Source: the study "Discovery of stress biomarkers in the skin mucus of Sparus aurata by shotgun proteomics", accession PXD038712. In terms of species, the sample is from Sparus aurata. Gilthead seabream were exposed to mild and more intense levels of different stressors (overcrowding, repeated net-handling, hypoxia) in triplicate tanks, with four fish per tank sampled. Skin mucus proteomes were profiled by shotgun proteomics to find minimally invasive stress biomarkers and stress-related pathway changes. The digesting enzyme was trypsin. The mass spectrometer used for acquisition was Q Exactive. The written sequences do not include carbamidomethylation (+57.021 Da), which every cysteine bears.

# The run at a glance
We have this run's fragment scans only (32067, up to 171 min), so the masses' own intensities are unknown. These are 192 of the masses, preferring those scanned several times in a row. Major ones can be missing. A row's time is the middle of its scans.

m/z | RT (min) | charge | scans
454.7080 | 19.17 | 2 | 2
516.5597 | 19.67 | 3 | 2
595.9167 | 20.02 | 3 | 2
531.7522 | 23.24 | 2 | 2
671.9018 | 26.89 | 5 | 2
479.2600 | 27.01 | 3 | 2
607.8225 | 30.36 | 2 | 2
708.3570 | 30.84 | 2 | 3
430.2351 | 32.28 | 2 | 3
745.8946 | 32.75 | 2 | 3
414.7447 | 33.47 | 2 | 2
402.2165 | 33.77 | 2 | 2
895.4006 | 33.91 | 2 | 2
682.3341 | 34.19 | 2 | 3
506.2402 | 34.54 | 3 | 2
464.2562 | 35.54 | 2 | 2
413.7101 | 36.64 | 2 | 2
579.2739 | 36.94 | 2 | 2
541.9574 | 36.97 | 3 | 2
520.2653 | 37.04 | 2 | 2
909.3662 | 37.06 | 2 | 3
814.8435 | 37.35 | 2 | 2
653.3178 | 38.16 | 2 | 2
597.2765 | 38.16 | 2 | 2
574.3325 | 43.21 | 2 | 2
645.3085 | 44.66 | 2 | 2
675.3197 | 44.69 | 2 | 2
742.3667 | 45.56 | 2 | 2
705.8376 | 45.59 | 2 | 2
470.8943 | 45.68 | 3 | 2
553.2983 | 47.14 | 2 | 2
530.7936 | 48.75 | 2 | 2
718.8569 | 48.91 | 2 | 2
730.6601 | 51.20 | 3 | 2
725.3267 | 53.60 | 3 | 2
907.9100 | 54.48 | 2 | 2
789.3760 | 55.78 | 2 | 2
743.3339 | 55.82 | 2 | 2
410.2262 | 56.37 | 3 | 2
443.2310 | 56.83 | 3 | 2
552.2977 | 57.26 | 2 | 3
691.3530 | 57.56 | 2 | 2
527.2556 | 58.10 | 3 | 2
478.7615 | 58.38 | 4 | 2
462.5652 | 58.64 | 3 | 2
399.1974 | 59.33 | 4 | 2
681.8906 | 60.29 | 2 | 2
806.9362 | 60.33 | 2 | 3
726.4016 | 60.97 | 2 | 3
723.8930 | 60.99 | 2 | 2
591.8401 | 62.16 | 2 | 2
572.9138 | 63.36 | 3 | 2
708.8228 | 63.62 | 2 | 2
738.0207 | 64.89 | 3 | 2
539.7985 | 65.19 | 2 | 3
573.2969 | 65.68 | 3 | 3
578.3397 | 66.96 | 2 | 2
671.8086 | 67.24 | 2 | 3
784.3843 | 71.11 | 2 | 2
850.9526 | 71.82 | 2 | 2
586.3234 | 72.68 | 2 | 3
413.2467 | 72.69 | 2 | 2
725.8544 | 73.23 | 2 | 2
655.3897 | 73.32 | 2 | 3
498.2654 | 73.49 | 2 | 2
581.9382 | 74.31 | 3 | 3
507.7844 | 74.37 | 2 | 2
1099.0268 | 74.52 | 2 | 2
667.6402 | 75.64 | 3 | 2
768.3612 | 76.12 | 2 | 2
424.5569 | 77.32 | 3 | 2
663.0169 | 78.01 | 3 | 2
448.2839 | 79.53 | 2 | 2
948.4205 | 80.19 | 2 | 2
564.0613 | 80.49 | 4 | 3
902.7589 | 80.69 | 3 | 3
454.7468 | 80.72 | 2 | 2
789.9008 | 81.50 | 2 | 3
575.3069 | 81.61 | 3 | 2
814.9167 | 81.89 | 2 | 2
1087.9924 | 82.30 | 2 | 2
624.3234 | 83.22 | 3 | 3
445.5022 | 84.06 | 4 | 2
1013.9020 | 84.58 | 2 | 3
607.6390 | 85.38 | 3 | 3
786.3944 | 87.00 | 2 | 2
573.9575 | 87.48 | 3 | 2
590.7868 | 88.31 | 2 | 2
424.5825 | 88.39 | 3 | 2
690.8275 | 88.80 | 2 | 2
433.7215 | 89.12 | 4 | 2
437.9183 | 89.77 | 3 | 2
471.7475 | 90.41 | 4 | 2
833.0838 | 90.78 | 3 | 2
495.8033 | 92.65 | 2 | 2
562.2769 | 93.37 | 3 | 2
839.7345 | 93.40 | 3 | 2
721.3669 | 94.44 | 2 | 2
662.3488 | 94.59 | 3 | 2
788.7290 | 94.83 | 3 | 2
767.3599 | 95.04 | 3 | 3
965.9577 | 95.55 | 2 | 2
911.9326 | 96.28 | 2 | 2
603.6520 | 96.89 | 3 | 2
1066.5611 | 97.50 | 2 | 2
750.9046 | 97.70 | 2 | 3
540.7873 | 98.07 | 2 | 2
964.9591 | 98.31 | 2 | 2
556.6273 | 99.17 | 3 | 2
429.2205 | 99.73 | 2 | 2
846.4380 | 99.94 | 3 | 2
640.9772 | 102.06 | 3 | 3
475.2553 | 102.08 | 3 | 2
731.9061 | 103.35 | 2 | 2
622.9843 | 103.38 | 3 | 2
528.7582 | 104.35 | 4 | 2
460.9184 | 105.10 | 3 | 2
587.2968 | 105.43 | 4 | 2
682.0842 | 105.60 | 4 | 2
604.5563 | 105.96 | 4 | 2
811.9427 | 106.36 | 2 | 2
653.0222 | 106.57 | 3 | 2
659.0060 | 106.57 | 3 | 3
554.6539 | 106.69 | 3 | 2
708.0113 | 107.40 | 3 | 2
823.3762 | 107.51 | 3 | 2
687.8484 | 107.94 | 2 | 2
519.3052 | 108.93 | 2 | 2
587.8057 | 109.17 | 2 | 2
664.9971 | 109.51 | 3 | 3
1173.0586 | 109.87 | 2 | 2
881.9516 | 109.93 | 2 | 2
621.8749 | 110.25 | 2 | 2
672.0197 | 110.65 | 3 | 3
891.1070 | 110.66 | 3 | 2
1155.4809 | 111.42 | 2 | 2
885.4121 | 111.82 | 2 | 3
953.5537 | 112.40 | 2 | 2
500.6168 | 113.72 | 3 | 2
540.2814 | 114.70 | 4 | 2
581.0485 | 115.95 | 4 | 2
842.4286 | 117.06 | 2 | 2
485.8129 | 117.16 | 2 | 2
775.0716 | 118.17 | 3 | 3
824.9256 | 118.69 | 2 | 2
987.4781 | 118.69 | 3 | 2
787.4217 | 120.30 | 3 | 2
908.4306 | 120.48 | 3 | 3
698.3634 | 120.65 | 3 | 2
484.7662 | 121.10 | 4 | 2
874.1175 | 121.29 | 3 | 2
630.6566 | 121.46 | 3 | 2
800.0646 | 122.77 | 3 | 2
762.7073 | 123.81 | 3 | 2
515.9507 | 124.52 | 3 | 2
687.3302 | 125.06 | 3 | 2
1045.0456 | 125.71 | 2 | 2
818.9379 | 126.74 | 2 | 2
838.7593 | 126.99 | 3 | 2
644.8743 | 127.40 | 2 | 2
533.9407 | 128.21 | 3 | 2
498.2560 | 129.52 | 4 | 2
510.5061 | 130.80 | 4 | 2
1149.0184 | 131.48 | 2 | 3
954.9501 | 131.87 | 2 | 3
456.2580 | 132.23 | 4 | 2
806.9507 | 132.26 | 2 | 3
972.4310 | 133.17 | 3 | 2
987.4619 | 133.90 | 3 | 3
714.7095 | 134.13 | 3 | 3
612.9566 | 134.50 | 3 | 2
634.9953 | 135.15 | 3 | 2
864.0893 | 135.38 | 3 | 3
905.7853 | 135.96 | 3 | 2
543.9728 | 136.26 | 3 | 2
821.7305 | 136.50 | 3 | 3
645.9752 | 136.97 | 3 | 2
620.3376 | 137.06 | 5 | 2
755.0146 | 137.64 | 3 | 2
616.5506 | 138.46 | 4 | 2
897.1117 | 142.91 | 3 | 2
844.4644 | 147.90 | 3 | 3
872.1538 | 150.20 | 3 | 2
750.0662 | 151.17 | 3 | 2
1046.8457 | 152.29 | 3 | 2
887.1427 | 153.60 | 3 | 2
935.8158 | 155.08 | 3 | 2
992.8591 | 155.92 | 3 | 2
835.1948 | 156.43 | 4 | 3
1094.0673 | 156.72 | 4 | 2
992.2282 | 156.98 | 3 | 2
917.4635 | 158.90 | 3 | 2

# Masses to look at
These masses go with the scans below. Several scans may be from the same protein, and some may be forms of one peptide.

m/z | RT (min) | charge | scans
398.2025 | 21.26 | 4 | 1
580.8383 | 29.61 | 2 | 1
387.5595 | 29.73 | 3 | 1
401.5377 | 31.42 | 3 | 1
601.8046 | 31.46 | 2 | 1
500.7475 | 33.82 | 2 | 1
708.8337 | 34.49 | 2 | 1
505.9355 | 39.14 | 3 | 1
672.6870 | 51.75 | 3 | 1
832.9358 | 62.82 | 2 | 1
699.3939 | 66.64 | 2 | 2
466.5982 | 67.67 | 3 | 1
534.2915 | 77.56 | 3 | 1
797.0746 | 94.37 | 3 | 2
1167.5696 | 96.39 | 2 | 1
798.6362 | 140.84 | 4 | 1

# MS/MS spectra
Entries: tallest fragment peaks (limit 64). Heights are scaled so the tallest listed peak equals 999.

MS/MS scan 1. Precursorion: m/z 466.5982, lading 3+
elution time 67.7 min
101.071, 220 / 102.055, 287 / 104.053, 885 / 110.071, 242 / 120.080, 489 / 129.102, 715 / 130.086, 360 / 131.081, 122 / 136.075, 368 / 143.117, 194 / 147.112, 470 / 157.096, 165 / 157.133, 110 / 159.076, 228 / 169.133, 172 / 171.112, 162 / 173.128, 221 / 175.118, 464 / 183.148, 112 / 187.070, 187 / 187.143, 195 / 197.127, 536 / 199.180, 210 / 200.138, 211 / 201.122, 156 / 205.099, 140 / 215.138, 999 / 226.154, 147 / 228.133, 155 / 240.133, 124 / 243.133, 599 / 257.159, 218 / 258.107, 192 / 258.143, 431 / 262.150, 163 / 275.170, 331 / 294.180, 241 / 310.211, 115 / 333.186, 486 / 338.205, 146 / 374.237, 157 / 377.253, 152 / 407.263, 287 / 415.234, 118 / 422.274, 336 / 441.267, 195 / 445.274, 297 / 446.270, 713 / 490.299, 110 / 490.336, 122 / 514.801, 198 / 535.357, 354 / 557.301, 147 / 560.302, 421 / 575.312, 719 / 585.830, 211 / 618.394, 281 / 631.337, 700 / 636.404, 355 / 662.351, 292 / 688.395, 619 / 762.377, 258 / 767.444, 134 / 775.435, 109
Fragment ions: imm(M) 104.053 | y1-H2O 129.102 | y6 631.337 | y1 147.112 | y2-NH3 258.143 | y5 560.302 | y1-NH3 130.086 | b6 636.404 | b5 535.357 | b4 422.274 | y2 275.170 | y4 445.274 | int PPVL 407.263 | b6-H2O 618.394 | y7 762.377 | int PPV 294.180 | imm(Q) 101.071 | y2-H2O 257.159 | int ADA 258.107 | y3 374.237 | b2 226.154 | b7 767.444 | int PVL 310.211
Ranking:
1) KPPVLTMADAVQK, probability 0.99
Source protein: Envoplakin a (evpla, A0A671YGU6)

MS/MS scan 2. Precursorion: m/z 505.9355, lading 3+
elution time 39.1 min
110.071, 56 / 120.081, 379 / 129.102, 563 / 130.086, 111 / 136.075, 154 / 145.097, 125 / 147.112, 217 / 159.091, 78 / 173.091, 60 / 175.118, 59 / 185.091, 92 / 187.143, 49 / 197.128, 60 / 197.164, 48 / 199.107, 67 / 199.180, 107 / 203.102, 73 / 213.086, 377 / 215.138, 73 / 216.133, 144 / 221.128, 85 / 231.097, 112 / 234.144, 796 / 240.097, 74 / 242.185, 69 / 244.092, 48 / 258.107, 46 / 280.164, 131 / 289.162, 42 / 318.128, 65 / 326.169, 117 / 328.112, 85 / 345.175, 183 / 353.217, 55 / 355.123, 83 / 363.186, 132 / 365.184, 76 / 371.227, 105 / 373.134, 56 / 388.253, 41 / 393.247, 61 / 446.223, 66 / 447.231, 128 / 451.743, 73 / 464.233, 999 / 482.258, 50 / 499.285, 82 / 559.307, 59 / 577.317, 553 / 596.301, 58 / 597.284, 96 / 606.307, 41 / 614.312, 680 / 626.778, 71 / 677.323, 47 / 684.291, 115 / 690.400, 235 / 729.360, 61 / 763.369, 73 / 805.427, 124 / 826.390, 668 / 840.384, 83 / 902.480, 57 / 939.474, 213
Fragment ions: y4 464.233 | y2 234.144 | b5 614.312 | b7 826.390 | y1-H2O 129.102 | y5 577.317 | int DP 213.086 | y6 690.400 | y1 147.112 | b8 939.474 | y3-H2O 345.175 | y2-H2O 216.133 | y3 363.186 | y7 805.427 | int PDL 326.169 | int TE 231.097 | y1-NH3 130.086 | b3 371.227 | b5-NH3 597.284 | int DP-CO 185.091 | int DPD 328.112 | int EQD-H2O 355.123 | b4 499.285 | int EQ-H2O 240.097 | int TE-CO 203.102 | y8++ 451.743 | int IT 215.138 | b2 242.185 | y4-H2O 446.223 | int TES 318.128 | int IT-H2O 197.128 | y3-H2O++ 173.091 | y5-H2O 559.307 | b5-H2O 596.301 | y8 902.480 | int EQD 373.134 | b3-H2O 353.217 | b4-NH3 482.258 | int IT-CO 187.143 | int QD 244.092 | int EQ 258.107 | y5++ 289.162
Ranking:
1) KIEQDPDLITESK, probability 0.99
Source protein: Envoplakin a (evpla, A0A671YGU6)

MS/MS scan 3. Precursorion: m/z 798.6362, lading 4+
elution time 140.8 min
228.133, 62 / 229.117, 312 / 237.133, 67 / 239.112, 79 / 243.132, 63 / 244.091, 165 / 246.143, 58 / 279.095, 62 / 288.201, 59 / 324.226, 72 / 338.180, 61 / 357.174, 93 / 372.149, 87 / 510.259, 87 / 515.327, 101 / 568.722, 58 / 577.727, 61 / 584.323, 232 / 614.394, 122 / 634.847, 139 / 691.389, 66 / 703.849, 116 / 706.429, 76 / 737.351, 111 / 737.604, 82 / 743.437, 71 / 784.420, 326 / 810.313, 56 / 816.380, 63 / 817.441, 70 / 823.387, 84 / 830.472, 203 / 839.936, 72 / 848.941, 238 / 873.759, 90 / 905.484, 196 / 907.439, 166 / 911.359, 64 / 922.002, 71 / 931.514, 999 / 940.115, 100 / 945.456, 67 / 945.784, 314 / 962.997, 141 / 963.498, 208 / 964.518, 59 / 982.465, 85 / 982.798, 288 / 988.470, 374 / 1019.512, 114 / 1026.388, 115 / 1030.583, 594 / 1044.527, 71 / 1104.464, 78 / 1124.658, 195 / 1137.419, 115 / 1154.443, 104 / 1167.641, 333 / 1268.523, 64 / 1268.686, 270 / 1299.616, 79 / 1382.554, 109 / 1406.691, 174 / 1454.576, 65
Fragment ions: y8 931.514 | y9 1030.583 | y25+++ 988.470 | y10 1167.641 | y14++ 784.420 | y24+++ 945.784 | b2 229.117 | y11 1268.686 | y15++ 848.941 | y10++ 584.323 | y17++ isotope 963.498 | y7 830.472 | y16++ 905.484 | y23+++ 907.439 | int QD 244.091 | y17++ 962.997 | y11++ 634.847 | y5 614.394 | b11 1382.554 | y4 515.327 | b3 357.174 | y22+++ 873.759 | int TH 239.112 | b9 1104.464 | y15-H2O++ 839.936 | y6 743.437 | y18++ 1044.527 | int HV 237.133 | y12++ 691.389 | b7 816.380 | int LE 243.132 | int NI 228.133 | int YD 279.095 | int THV 338.180 | y2 288.201
Ranking:
1) DIQDTSRQCYDLEGEITHVTSEVNILR, probability 0.99
Source protein: Envoplakin a (evpla, A0A671YGU6)

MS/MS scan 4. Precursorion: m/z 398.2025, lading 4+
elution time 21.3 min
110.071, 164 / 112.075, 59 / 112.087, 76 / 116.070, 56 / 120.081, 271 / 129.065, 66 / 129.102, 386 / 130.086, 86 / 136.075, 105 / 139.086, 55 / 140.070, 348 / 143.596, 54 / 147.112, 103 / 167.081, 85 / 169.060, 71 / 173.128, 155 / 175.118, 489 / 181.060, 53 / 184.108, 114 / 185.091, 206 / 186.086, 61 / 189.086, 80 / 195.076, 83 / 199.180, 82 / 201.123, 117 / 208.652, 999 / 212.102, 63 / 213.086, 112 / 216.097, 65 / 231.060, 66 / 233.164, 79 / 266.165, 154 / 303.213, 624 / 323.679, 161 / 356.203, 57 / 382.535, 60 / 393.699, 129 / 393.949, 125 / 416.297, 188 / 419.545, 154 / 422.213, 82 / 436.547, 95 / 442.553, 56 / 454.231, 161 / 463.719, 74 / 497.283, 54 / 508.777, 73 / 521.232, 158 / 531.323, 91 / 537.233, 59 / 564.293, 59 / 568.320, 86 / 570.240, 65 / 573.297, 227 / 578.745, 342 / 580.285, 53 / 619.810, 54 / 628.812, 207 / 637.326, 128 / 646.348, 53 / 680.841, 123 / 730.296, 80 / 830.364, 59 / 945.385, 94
Fragment ions: y3++ 208.652 | y2 303.213 | y1 175.118 | b10-H2O++ 578.745 | y9++ 573.297 | y10-NH3++ 628.812 | y3 416.297 | y5++ 323.679 | y11+++ 454.231 | b9-H2O++ 521.232 | y4++ 266.165 | precursor-H2O++++ 393.699 | y10++ 637.326 | precursor-NH3++++ 393.949 | y11++ 680.841 | b2-NH3 213.086 | y4 531.323 | y7-NH3++ 422.213 | int TS 189.086 | imm(R-NH3) 112.087 | b8-H2O++ 463.719 | y8++ 508.777 | int DD 231.060 | int SQ 216.097 | b2-H2O 212.102 | y9+++ 382.535 | y9-H2O++ 564.293 | y2-NH3++ 143.596 | y5 646.348
Ranking:
1) QTSQERVDDDLKR, probability 0.99
Source protein: Envoplakin a (evpla, A0A671YGU6)

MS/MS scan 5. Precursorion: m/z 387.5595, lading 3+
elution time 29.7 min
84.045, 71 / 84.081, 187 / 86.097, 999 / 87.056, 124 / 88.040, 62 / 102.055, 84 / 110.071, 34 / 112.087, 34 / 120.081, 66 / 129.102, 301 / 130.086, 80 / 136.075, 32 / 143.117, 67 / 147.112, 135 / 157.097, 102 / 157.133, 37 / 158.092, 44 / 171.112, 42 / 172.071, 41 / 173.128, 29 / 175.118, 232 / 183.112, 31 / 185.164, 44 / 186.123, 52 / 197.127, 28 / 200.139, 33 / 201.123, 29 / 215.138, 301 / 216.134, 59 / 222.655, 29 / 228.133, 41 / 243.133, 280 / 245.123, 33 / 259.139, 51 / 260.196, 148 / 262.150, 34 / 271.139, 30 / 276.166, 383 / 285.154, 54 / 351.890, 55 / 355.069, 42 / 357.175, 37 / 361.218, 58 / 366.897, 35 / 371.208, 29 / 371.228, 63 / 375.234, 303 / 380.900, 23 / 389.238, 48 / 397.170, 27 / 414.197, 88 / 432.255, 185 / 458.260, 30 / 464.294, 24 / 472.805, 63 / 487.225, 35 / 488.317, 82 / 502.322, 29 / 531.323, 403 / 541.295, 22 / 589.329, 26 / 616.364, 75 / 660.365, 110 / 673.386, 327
Fragment ions: imm(L/I) 86.097 | y2 276.166 | y3 375.234 | y1 175.118 | imm(K-NH3) 84.081 | imm(N) 87.056 | imm(E) 102.055 | y4 488.317 | imm(E-H2O) 84.045 | int KIE 371.228 | b2 216.134 | y2-NH3 259.139 | y1-NH3 158.092 | imm(R-NH3) 112.087 | b4 458.260 | b5-H2O 541.295
Ranking:
1) SKIETNLVTR, probability 0.99
Source protein: Envoplakin a (evpla, A0A671YGU6)

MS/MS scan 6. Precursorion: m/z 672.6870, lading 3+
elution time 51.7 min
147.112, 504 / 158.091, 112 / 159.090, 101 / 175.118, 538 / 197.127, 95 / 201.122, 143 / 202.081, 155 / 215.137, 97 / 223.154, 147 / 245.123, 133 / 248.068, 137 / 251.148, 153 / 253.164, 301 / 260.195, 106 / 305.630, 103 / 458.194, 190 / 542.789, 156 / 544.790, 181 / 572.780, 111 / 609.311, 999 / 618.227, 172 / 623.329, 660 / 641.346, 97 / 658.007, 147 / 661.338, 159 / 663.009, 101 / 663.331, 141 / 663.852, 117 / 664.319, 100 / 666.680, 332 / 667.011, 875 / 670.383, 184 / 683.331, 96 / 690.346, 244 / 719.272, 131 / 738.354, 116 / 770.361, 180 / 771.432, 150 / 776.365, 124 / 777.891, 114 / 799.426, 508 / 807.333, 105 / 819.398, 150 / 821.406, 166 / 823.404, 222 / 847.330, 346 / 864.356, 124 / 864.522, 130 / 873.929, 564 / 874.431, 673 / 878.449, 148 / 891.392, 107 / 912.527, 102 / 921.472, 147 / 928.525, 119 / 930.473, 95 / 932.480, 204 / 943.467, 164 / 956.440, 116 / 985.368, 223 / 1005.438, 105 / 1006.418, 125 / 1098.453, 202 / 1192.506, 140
Fragment ions: y10++ 609.311 | precursor-NH3+++ 667.011 | y15++ isotope 874.431 | y15++ 873.929 | y1 175.118 | b7 799.426 | precursor-H2O+++ 666.680 | b2-NH3 253.164 | y6 690.346 | y14++ 823.404 | y8 932.480 | b6 670.383 | y9++ 544.790 | b14++ 821.406 | y16-NH3++ 943.467 | b9++ 542.789 | int NS 202.081 | a7 771.432 | y7 819.398 | b16++ 921.472 | int SL 201.122 | y2-NH3 245.123 | b11++ 663.852 | y12++ 738.354 | b13++ 777.891 | y1-NH3 158.091
Ranking:
1) IRTGIEEERIENNSLSR, probability 0.99
Source protein: Envoplakin a (evpla, A0A671YGU6)

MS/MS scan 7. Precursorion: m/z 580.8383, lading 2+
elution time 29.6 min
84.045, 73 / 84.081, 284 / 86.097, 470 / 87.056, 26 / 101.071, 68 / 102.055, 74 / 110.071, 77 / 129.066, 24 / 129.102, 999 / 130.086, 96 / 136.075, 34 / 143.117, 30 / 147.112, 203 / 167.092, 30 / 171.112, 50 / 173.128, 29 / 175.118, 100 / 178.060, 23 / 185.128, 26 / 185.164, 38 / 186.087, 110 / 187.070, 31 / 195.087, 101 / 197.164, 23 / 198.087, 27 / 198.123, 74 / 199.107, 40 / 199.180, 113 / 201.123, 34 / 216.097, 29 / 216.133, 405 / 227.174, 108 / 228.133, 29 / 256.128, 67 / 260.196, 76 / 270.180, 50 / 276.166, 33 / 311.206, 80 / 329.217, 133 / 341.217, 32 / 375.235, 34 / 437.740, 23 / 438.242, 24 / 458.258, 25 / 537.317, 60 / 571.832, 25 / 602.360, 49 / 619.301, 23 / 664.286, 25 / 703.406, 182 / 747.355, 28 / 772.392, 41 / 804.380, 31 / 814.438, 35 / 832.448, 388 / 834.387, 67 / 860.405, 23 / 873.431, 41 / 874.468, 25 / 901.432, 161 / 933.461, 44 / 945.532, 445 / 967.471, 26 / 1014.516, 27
The same neutral mass as scan 5, in a different charge state and at about the same time. Shared peaks include scan 5's b2, b4, y1, y2 and y3.
Fragment ions: imm(L/I) 86.097 | y8 945.532 | b2 216.133 | y7 832.448 | imm(K-NH3) 84.081 | y6 703.406 | b3 329.217 | y1 175.118 | b3-H2O 311.206 | imm(E) 102.055 | b2-H2O 198.123 | imm(E-H2O) 84.045 | y9++ 537.317 | y5 602.360 | b2-NH3 199.107 | y7-H2O 814.438 | int VT 201.123 | y3 375.235 | y2 276.166 | int NL 228.133 | int VT-CO 173.128 | int TN 216.097 | int TN-H2O 198.087 | imm(N) 87.056 | precursor-H2O++ 571.832 | b4 458.258
Ranking:
1) SKIETNLVTR, probability 0.90
Source protein: Envoplakin a (evpla, A0A671YGU6)

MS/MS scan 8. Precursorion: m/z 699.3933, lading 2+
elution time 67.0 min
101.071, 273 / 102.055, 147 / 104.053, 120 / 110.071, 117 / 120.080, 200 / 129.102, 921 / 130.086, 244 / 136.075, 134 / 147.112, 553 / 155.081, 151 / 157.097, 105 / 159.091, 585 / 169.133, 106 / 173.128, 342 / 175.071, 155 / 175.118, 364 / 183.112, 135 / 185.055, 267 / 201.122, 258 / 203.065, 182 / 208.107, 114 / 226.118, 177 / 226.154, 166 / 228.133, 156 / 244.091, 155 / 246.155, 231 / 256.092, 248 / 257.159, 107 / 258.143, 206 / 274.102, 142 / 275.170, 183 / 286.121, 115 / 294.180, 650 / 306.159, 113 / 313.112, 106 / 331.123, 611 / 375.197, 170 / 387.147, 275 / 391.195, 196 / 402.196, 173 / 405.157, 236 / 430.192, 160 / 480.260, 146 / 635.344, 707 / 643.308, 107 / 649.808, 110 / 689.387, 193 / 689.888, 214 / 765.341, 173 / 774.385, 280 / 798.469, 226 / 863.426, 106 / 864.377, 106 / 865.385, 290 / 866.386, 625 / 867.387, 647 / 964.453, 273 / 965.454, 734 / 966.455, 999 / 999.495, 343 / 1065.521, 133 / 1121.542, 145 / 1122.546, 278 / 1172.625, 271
The same neutral mass as scan 1, at another charge. Recurring here: that scan's b2, y1 and y2.
Fragment ions: y1-H2O 129.102 | y12++ 635.344 | y1 147.112 | imm(Q) 101.071 | y11 1172.625 | y1-NH3 130.086 | y2-NH3 258.143 | y2 275.170 | b2 226.154 | imm(M) 104.053 | y2-H2O 257.159 | y8 863.426
Ranking:
1) KPPVLTMADAVQK, probability 0.90
Source protein: Envoplakin a (evpla, A0A671YGU6)

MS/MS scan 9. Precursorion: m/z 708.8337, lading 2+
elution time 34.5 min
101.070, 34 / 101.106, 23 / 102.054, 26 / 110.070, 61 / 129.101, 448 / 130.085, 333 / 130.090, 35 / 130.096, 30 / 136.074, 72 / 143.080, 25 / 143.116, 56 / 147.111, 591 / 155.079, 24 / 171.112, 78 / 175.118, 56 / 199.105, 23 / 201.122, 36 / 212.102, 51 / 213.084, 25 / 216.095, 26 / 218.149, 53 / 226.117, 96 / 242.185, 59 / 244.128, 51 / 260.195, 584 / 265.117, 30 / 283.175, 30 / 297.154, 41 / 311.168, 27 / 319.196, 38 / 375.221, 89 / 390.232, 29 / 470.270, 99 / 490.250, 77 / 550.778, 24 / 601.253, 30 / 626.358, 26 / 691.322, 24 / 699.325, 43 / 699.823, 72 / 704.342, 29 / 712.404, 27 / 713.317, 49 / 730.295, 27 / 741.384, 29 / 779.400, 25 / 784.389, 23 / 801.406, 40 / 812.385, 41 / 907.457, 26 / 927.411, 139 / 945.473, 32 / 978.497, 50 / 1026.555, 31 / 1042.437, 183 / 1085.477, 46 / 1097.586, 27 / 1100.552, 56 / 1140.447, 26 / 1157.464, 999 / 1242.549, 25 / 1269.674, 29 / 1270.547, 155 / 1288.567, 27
Fragment ions: b10 1157.464 | y1 147.111 | y2 260.195 | y1-H2O 129.101 | y1-NH3 130.085 | b9 1042.437 | b11 1270.547 | b8 927.411 | y3 375.221 | y4 490.250 | precursor-H2O++ 699.823 | y2-H2O 242.185 | b6 713.317 | b7 812.385 | imm(Q) 101.070 | y6 704.342 | b10-NH3 1140.447 | int SQ 216.095 | imm(E) 102.054 | b2 213.084 | a11 1242.549 | a7 784.389 | imm(K) 101.106
Ranking:
1) (-17.03)-QTSQERVDDDLK, probability 0.98
Source protein: Envoplakin a (evpla, A0A671YGU6)

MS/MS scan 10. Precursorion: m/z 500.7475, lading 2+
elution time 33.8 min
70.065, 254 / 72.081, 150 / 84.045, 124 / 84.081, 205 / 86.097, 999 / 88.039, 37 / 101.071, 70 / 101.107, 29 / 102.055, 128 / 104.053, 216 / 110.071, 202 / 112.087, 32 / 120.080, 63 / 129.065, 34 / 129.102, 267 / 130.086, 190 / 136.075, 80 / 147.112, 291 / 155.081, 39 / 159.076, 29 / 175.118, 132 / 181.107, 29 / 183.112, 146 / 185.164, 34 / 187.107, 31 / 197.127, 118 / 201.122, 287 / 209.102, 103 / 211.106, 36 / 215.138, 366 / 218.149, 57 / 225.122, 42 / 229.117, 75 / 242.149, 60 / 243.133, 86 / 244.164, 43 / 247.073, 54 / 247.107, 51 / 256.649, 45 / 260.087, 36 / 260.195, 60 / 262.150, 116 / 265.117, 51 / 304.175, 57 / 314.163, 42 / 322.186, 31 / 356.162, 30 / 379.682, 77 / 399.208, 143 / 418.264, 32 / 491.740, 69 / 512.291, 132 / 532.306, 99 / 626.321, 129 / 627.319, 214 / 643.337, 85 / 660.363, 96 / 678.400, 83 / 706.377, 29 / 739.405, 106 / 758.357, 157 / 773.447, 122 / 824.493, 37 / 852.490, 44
Fragment ions: imm(L/I) 86.097 | a2 215.138 | int DL-CO 201.122 | imm(M) 104.053 | y5 627.319 | imm(H) 110.071 | y6 758.357 | y3 399.208 | y1 175.118 | y4 512.291 | a1 102.055 | imm(E-H2O) 84.045 | y2 262.150 | b2 243.133 | y6++ 379.682 | int DL 229.117 | precursor-H2O++ 491.740 | int MD 247.073 | y4++ 256.649 | b2-H2O 225.122 | y5++ 314.163 | imm(D) 88.039 | imm(R-NH3) 112.087 | b3-H2O 356.162
Ranking:
1) ELMDLHSR, probability 0.99
Source protein: Envoplakin a (evpla, A0A671YGU6)

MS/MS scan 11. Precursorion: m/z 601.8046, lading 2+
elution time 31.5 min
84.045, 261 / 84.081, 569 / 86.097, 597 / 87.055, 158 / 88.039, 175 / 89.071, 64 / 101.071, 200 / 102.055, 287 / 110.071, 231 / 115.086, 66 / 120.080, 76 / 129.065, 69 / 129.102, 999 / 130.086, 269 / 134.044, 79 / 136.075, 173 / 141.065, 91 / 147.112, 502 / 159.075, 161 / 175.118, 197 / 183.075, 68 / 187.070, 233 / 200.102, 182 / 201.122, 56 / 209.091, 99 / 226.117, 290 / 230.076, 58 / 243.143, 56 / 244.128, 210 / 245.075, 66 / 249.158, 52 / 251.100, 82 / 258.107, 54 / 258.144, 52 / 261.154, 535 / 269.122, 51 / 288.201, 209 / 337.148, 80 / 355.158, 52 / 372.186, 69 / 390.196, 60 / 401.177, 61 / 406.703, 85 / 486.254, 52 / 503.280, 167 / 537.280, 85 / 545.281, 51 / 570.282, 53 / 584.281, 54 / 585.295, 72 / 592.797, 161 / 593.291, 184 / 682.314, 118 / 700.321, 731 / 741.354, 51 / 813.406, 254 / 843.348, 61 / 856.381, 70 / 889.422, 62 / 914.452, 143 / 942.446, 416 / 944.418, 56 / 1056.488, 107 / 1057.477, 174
Fragment ions: y1-H2O 129.102 | b6 700.321 | imm(L/I) 86.097 | imm(K-NH3) 84.081 | y2 261.154 | y1 147.112 | b8 942.446 | a1 102.055 | y1-NH3 130.086 | imm(E-H2O) 84.045 | b7 813.406 | int AD 187.070 | y2-NH3 244.128 | precursor-NH3++ 593.291 | imm(D) 88.039 | y4 503.280 | int AD-CO 159.075 | precursor-H2O++ 592.797 | imm(N) 87.055 | a8 914.452 | b6-H2O 682.314 | b9 1056.488 | y9++ 537.280 | b5 585.295 | y3-H2O 372.186 | b3 401.177 | y3 390.196 | y2-H2O 243.143 | y4-NH3 486.254 | b2-NH3 269.122
Ranking:
1) ERDLADLENK, probability 0.99
Source protein: Envoplakin a (evpla, A0A671YGU6)

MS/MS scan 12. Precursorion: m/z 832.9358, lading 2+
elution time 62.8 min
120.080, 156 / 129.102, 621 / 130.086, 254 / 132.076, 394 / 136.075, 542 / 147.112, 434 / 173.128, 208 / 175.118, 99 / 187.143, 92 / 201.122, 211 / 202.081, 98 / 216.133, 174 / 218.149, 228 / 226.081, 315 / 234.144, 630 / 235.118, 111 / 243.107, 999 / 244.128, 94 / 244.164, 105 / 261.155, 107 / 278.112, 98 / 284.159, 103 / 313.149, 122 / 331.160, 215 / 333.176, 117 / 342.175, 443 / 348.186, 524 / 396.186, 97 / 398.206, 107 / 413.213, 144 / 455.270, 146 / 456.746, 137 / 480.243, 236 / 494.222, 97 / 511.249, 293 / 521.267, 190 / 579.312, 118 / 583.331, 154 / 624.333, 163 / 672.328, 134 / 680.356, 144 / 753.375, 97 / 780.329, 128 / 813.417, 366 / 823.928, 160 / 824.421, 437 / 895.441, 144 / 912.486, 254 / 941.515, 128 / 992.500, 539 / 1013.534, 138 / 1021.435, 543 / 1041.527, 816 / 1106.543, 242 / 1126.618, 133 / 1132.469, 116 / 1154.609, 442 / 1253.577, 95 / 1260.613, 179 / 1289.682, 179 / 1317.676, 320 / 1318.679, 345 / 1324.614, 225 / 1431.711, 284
Fragment ions: b9 1041.527 | y2 234.144 | y1-H2O 129.102 | imm(Y) 136.075 | y3 348.186 | b10 1154.609 | precursor-NH3++ 824.421 | y1 147.112 | b7 813.417 | b11 isotope 1318.679 | b11 1317.676 | y4 511.249 | b12 1431.711 | y1-NH3 130.086 | b8 912.486 | y3-NH3 331.160 | b9++ 521.267 | a11 1289.682 | y2-H2O 216.133 | y5 624.333 | precursor-H2O++ 823.928 | b5 583.331 | b4 455.270 | a9 1013.534 | b8++ 456.746 | a10 1126.618 | b7-H2O++ 398.206 | int YN 278.112 | int NS 202.081 | y6 753.375 | y4-NH3 494.222
Ranking:
1) RNAIQTEVELYNSK, probability 0.99
Source protein: Envoplakin a (evpla, A0A671YGU6)

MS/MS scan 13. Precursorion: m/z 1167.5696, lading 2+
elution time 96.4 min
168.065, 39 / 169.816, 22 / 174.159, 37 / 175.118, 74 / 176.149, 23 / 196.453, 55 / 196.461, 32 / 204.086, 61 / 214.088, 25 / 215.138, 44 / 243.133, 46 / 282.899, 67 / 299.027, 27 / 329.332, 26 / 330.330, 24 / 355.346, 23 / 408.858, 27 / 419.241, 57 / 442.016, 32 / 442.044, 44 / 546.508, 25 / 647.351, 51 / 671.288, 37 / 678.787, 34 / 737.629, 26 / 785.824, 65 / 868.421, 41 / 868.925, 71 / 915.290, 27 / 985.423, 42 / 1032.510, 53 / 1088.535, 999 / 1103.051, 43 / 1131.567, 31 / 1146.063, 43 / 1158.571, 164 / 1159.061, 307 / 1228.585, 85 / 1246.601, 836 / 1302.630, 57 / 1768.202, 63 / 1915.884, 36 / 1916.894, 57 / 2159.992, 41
Fragment ions: y9 1088.535 | b10 1246.601 | precursor-NH3++ 1159.061 | precursor-H2O++ 1158.571 | b10-H2O 1228.585 | y1 175.118 | y14++ isotope 868.925 | y11 1302.630 | b16 isotope 1916.894 | y3 419.241 | b8 1032.510 | y5 647.351 | b2 243.133 | a2 215.138 | y18++ 1103.051 | y14++ 868.421 | b16 1915.884 | b9 1131.567
Ranking:
1) EIINENYRVDPNTEVEIMR, probability 0.99
Source protein: Envoplakin a (evpla, A0A671YGU6)

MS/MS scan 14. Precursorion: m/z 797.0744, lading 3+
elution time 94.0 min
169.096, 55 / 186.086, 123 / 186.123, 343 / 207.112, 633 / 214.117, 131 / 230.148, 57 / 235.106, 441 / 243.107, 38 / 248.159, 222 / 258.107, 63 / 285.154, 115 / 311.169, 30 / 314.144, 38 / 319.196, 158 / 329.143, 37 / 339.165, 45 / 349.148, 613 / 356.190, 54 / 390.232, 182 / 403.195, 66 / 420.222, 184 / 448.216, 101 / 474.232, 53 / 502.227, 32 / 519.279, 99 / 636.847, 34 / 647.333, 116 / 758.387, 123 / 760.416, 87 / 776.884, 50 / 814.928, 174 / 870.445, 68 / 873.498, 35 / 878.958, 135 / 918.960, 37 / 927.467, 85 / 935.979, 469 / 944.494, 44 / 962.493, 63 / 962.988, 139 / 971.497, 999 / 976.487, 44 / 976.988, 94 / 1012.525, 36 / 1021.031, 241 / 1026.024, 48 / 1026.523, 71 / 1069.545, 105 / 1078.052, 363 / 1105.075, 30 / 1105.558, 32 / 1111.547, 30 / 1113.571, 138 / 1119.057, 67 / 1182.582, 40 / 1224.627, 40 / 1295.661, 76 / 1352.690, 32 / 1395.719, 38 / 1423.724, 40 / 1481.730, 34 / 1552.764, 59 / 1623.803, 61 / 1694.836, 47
Fragment ions: y17++ 971.497 | a2 207.112 | b3 349.148 | b2 235.106 | y19++ 1078.052 | int NV-CO 186.123 | y18++ 1021.031 | y2 248.159 | a4 420.222 | y4 390.232 | y14++ 814.928 | y3 319.196 | y17-NH3++ 962.988 | y20++ 1113.571 | y15++ 878.958 | int NV 214.117 | int AN 186.086 | y13++ 758.387 | y6 647.333 | int ANV 285.154 | y19-NH3++ 1069.545 | b4 448.216 | y5 519.279 | y7 760.416 | y15-NH3++ 870.445 | int QE 258.107 | y17-H2O++ 962.493 | y2-H2O 230.148 | int NQL 356.190 | int NQ 243.107 | int ANQ 314.144 | int QEA 329.143 | y18-NH3++ 1012.525 | y8 873.498 | y11++ 636.847 | b5-NH3 502.227
Ranking:
1) YANVANQLNERENLLQEAATK, probability 0.99
Source protein: Envoplakin a (evpla, A0A671YGU6)

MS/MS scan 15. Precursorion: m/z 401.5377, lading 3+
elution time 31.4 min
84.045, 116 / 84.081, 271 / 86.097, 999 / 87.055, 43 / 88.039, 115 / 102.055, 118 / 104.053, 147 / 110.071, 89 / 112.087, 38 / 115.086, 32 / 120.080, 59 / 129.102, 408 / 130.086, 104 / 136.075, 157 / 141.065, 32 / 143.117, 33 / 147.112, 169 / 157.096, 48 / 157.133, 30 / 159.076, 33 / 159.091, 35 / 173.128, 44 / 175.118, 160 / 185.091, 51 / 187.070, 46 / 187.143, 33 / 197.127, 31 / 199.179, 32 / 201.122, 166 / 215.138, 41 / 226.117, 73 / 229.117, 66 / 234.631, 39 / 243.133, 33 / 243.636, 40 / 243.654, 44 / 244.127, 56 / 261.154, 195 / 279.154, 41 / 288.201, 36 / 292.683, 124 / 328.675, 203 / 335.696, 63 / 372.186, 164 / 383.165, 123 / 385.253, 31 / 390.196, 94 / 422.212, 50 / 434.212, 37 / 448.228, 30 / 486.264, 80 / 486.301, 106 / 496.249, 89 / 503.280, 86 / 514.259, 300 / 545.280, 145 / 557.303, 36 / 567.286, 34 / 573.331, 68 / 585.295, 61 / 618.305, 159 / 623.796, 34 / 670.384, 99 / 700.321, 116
The same neutral mass as scan 11, at another charge and at about the same time. The peaks in common include scan 11's b5, b6, y1, y2, y3 and y4.
Fragment ions: imm(L/I) 86.097 | y1-H2O 129.102 | b4 514.259 | imm(K-NH3) 84.081 | y2 261.154 | y1 147.112 | int DL-CO 201.122 | y3-H2O 372.186 | y5 618.305 | b3-H2O 383.165 | a1 102.055 | b6 700.321 | imm(E-H2O) 84.045 | imm(D) 88.039 | y1-NH3 130.086 | y3 390.196 | b4-H2O 496.249 | y4 503.280 | a4 486.264 | int DL 229.117 | b5 585.295 | y2-NH3 244.127 | int AD 187.070 | imm(N) 87.055 | int LE-CO 215.138 | imm(R-NH3) 112.087 | a5 557.303 | b5-H2O 567.286 | int AD-CO 159.076 | int LE 243.133
Ranking:
1) ERDLADLENK, probability 0.99
Source protein: Envoplakin a (evpla, A0A671YGU6)

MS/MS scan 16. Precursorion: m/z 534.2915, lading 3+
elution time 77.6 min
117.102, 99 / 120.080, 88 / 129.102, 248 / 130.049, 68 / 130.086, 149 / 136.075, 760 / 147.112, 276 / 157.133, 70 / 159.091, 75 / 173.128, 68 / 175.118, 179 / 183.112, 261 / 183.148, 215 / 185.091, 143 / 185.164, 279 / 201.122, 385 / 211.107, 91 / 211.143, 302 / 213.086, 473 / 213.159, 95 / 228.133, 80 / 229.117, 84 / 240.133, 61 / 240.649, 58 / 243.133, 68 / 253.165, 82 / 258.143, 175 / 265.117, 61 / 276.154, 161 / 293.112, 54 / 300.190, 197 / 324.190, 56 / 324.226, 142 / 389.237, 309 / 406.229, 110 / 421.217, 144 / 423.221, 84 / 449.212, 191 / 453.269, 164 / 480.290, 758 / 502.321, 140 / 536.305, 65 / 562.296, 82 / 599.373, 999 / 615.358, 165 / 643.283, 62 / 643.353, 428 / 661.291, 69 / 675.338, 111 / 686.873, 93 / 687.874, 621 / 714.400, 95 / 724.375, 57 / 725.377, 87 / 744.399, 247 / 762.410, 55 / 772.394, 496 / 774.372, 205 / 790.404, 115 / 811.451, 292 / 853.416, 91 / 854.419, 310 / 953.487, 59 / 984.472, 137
Fragment ions: y5 599.373 | imm(Y) 136.075 | b4-H2O 480.290 | b6-H2O 772.394 | int PD 213.086 | b5-H2O 643.353 | a2 201.122 | y3 389.237 | int PL 211.143 | y7 811.451 | int VI-CO 185.164 | y1 147.112 | y1-H2O 129.102 | int PL-CO 183.148 | y5++ 300.190 | int RYE 449.212 | y2-H2O 258.143 | int PLLE 453.269 | y2 276.154 | y1-NH3 130.086 | int PD-CO 185.091 | int PLL 324.226 | y4 502.321 | b8-H2O 984.472 | b6 790.404 | y7++ 406.229 | int VI 213.159 | y6 714.400 | y11++ 686.873 | b2-H2O 211.107 | b2 229.117 | int PDPL 423.221 | int IRYE 562.296 | int LE 243.133 | int PDPLL 536.305 | int YE-CO 265.117 | b4-H2O++ 240.649 | b3-H2O 324.190 | a6 762.410 | int YE 293.112
Ranking:
1) EVIRYEPDPLLEK, probability 0.99
Source protein: Envoplakin a (evpla, A0A671YGU6)

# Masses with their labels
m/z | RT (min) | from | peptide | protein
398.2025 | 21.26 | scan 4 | QTSQERVDDDLKR | evpla
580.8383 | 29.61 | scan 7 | SKIETNLVTR | evpla
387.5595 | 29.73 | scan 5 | SKIETNLVTR | evpla
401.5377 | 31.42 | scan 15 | ERDLADLENK | evpla
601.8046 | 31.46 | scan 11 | ERDLADLENK | evpla
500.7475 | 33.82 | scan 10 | ELMDLHSR | evpla
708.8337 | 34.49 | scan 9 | (-17.03)-QTSQERVDDDLK | evpla
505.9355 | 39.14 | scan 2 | KIEQDPDLITESK | evpla
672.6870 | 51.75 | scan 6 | IRTGIEEERIENNSLSR | evpla
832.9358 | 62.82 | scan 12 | RNAIQTEVELYNSK | evpla
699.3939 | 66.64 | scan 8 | KPPVLTMADAVQK | evpla
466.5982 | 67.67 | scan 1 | KPPVLTMADAVQK | evpla
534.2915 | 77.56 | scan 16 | EVIRYEPDPLLEK | evpla
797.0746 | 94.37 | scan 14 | YANVANQLNERENLLQEAATK | evpla
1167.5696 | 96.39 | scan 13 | EIINENYRVDPNTEVEIMR | evpla
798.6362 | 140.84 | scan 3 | DIQDTSRQCYDLEGEITHVTSEVNILR | evpla

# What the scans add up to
- Scans 1, 2, 3, 4, 5, 6, 7, 8, 9, 10, 11, 12, 13, 14, 15 and 16: 13 peptides of Envoplakin a (evpla, A0A671YGU6). These scans cover residues 707-727, 763-775, 818-830, 942-951, 959-972, 1114-1126, 1128-1152, 1167-1185, 1189-1215 and 1279-1301 of its 1991 residues.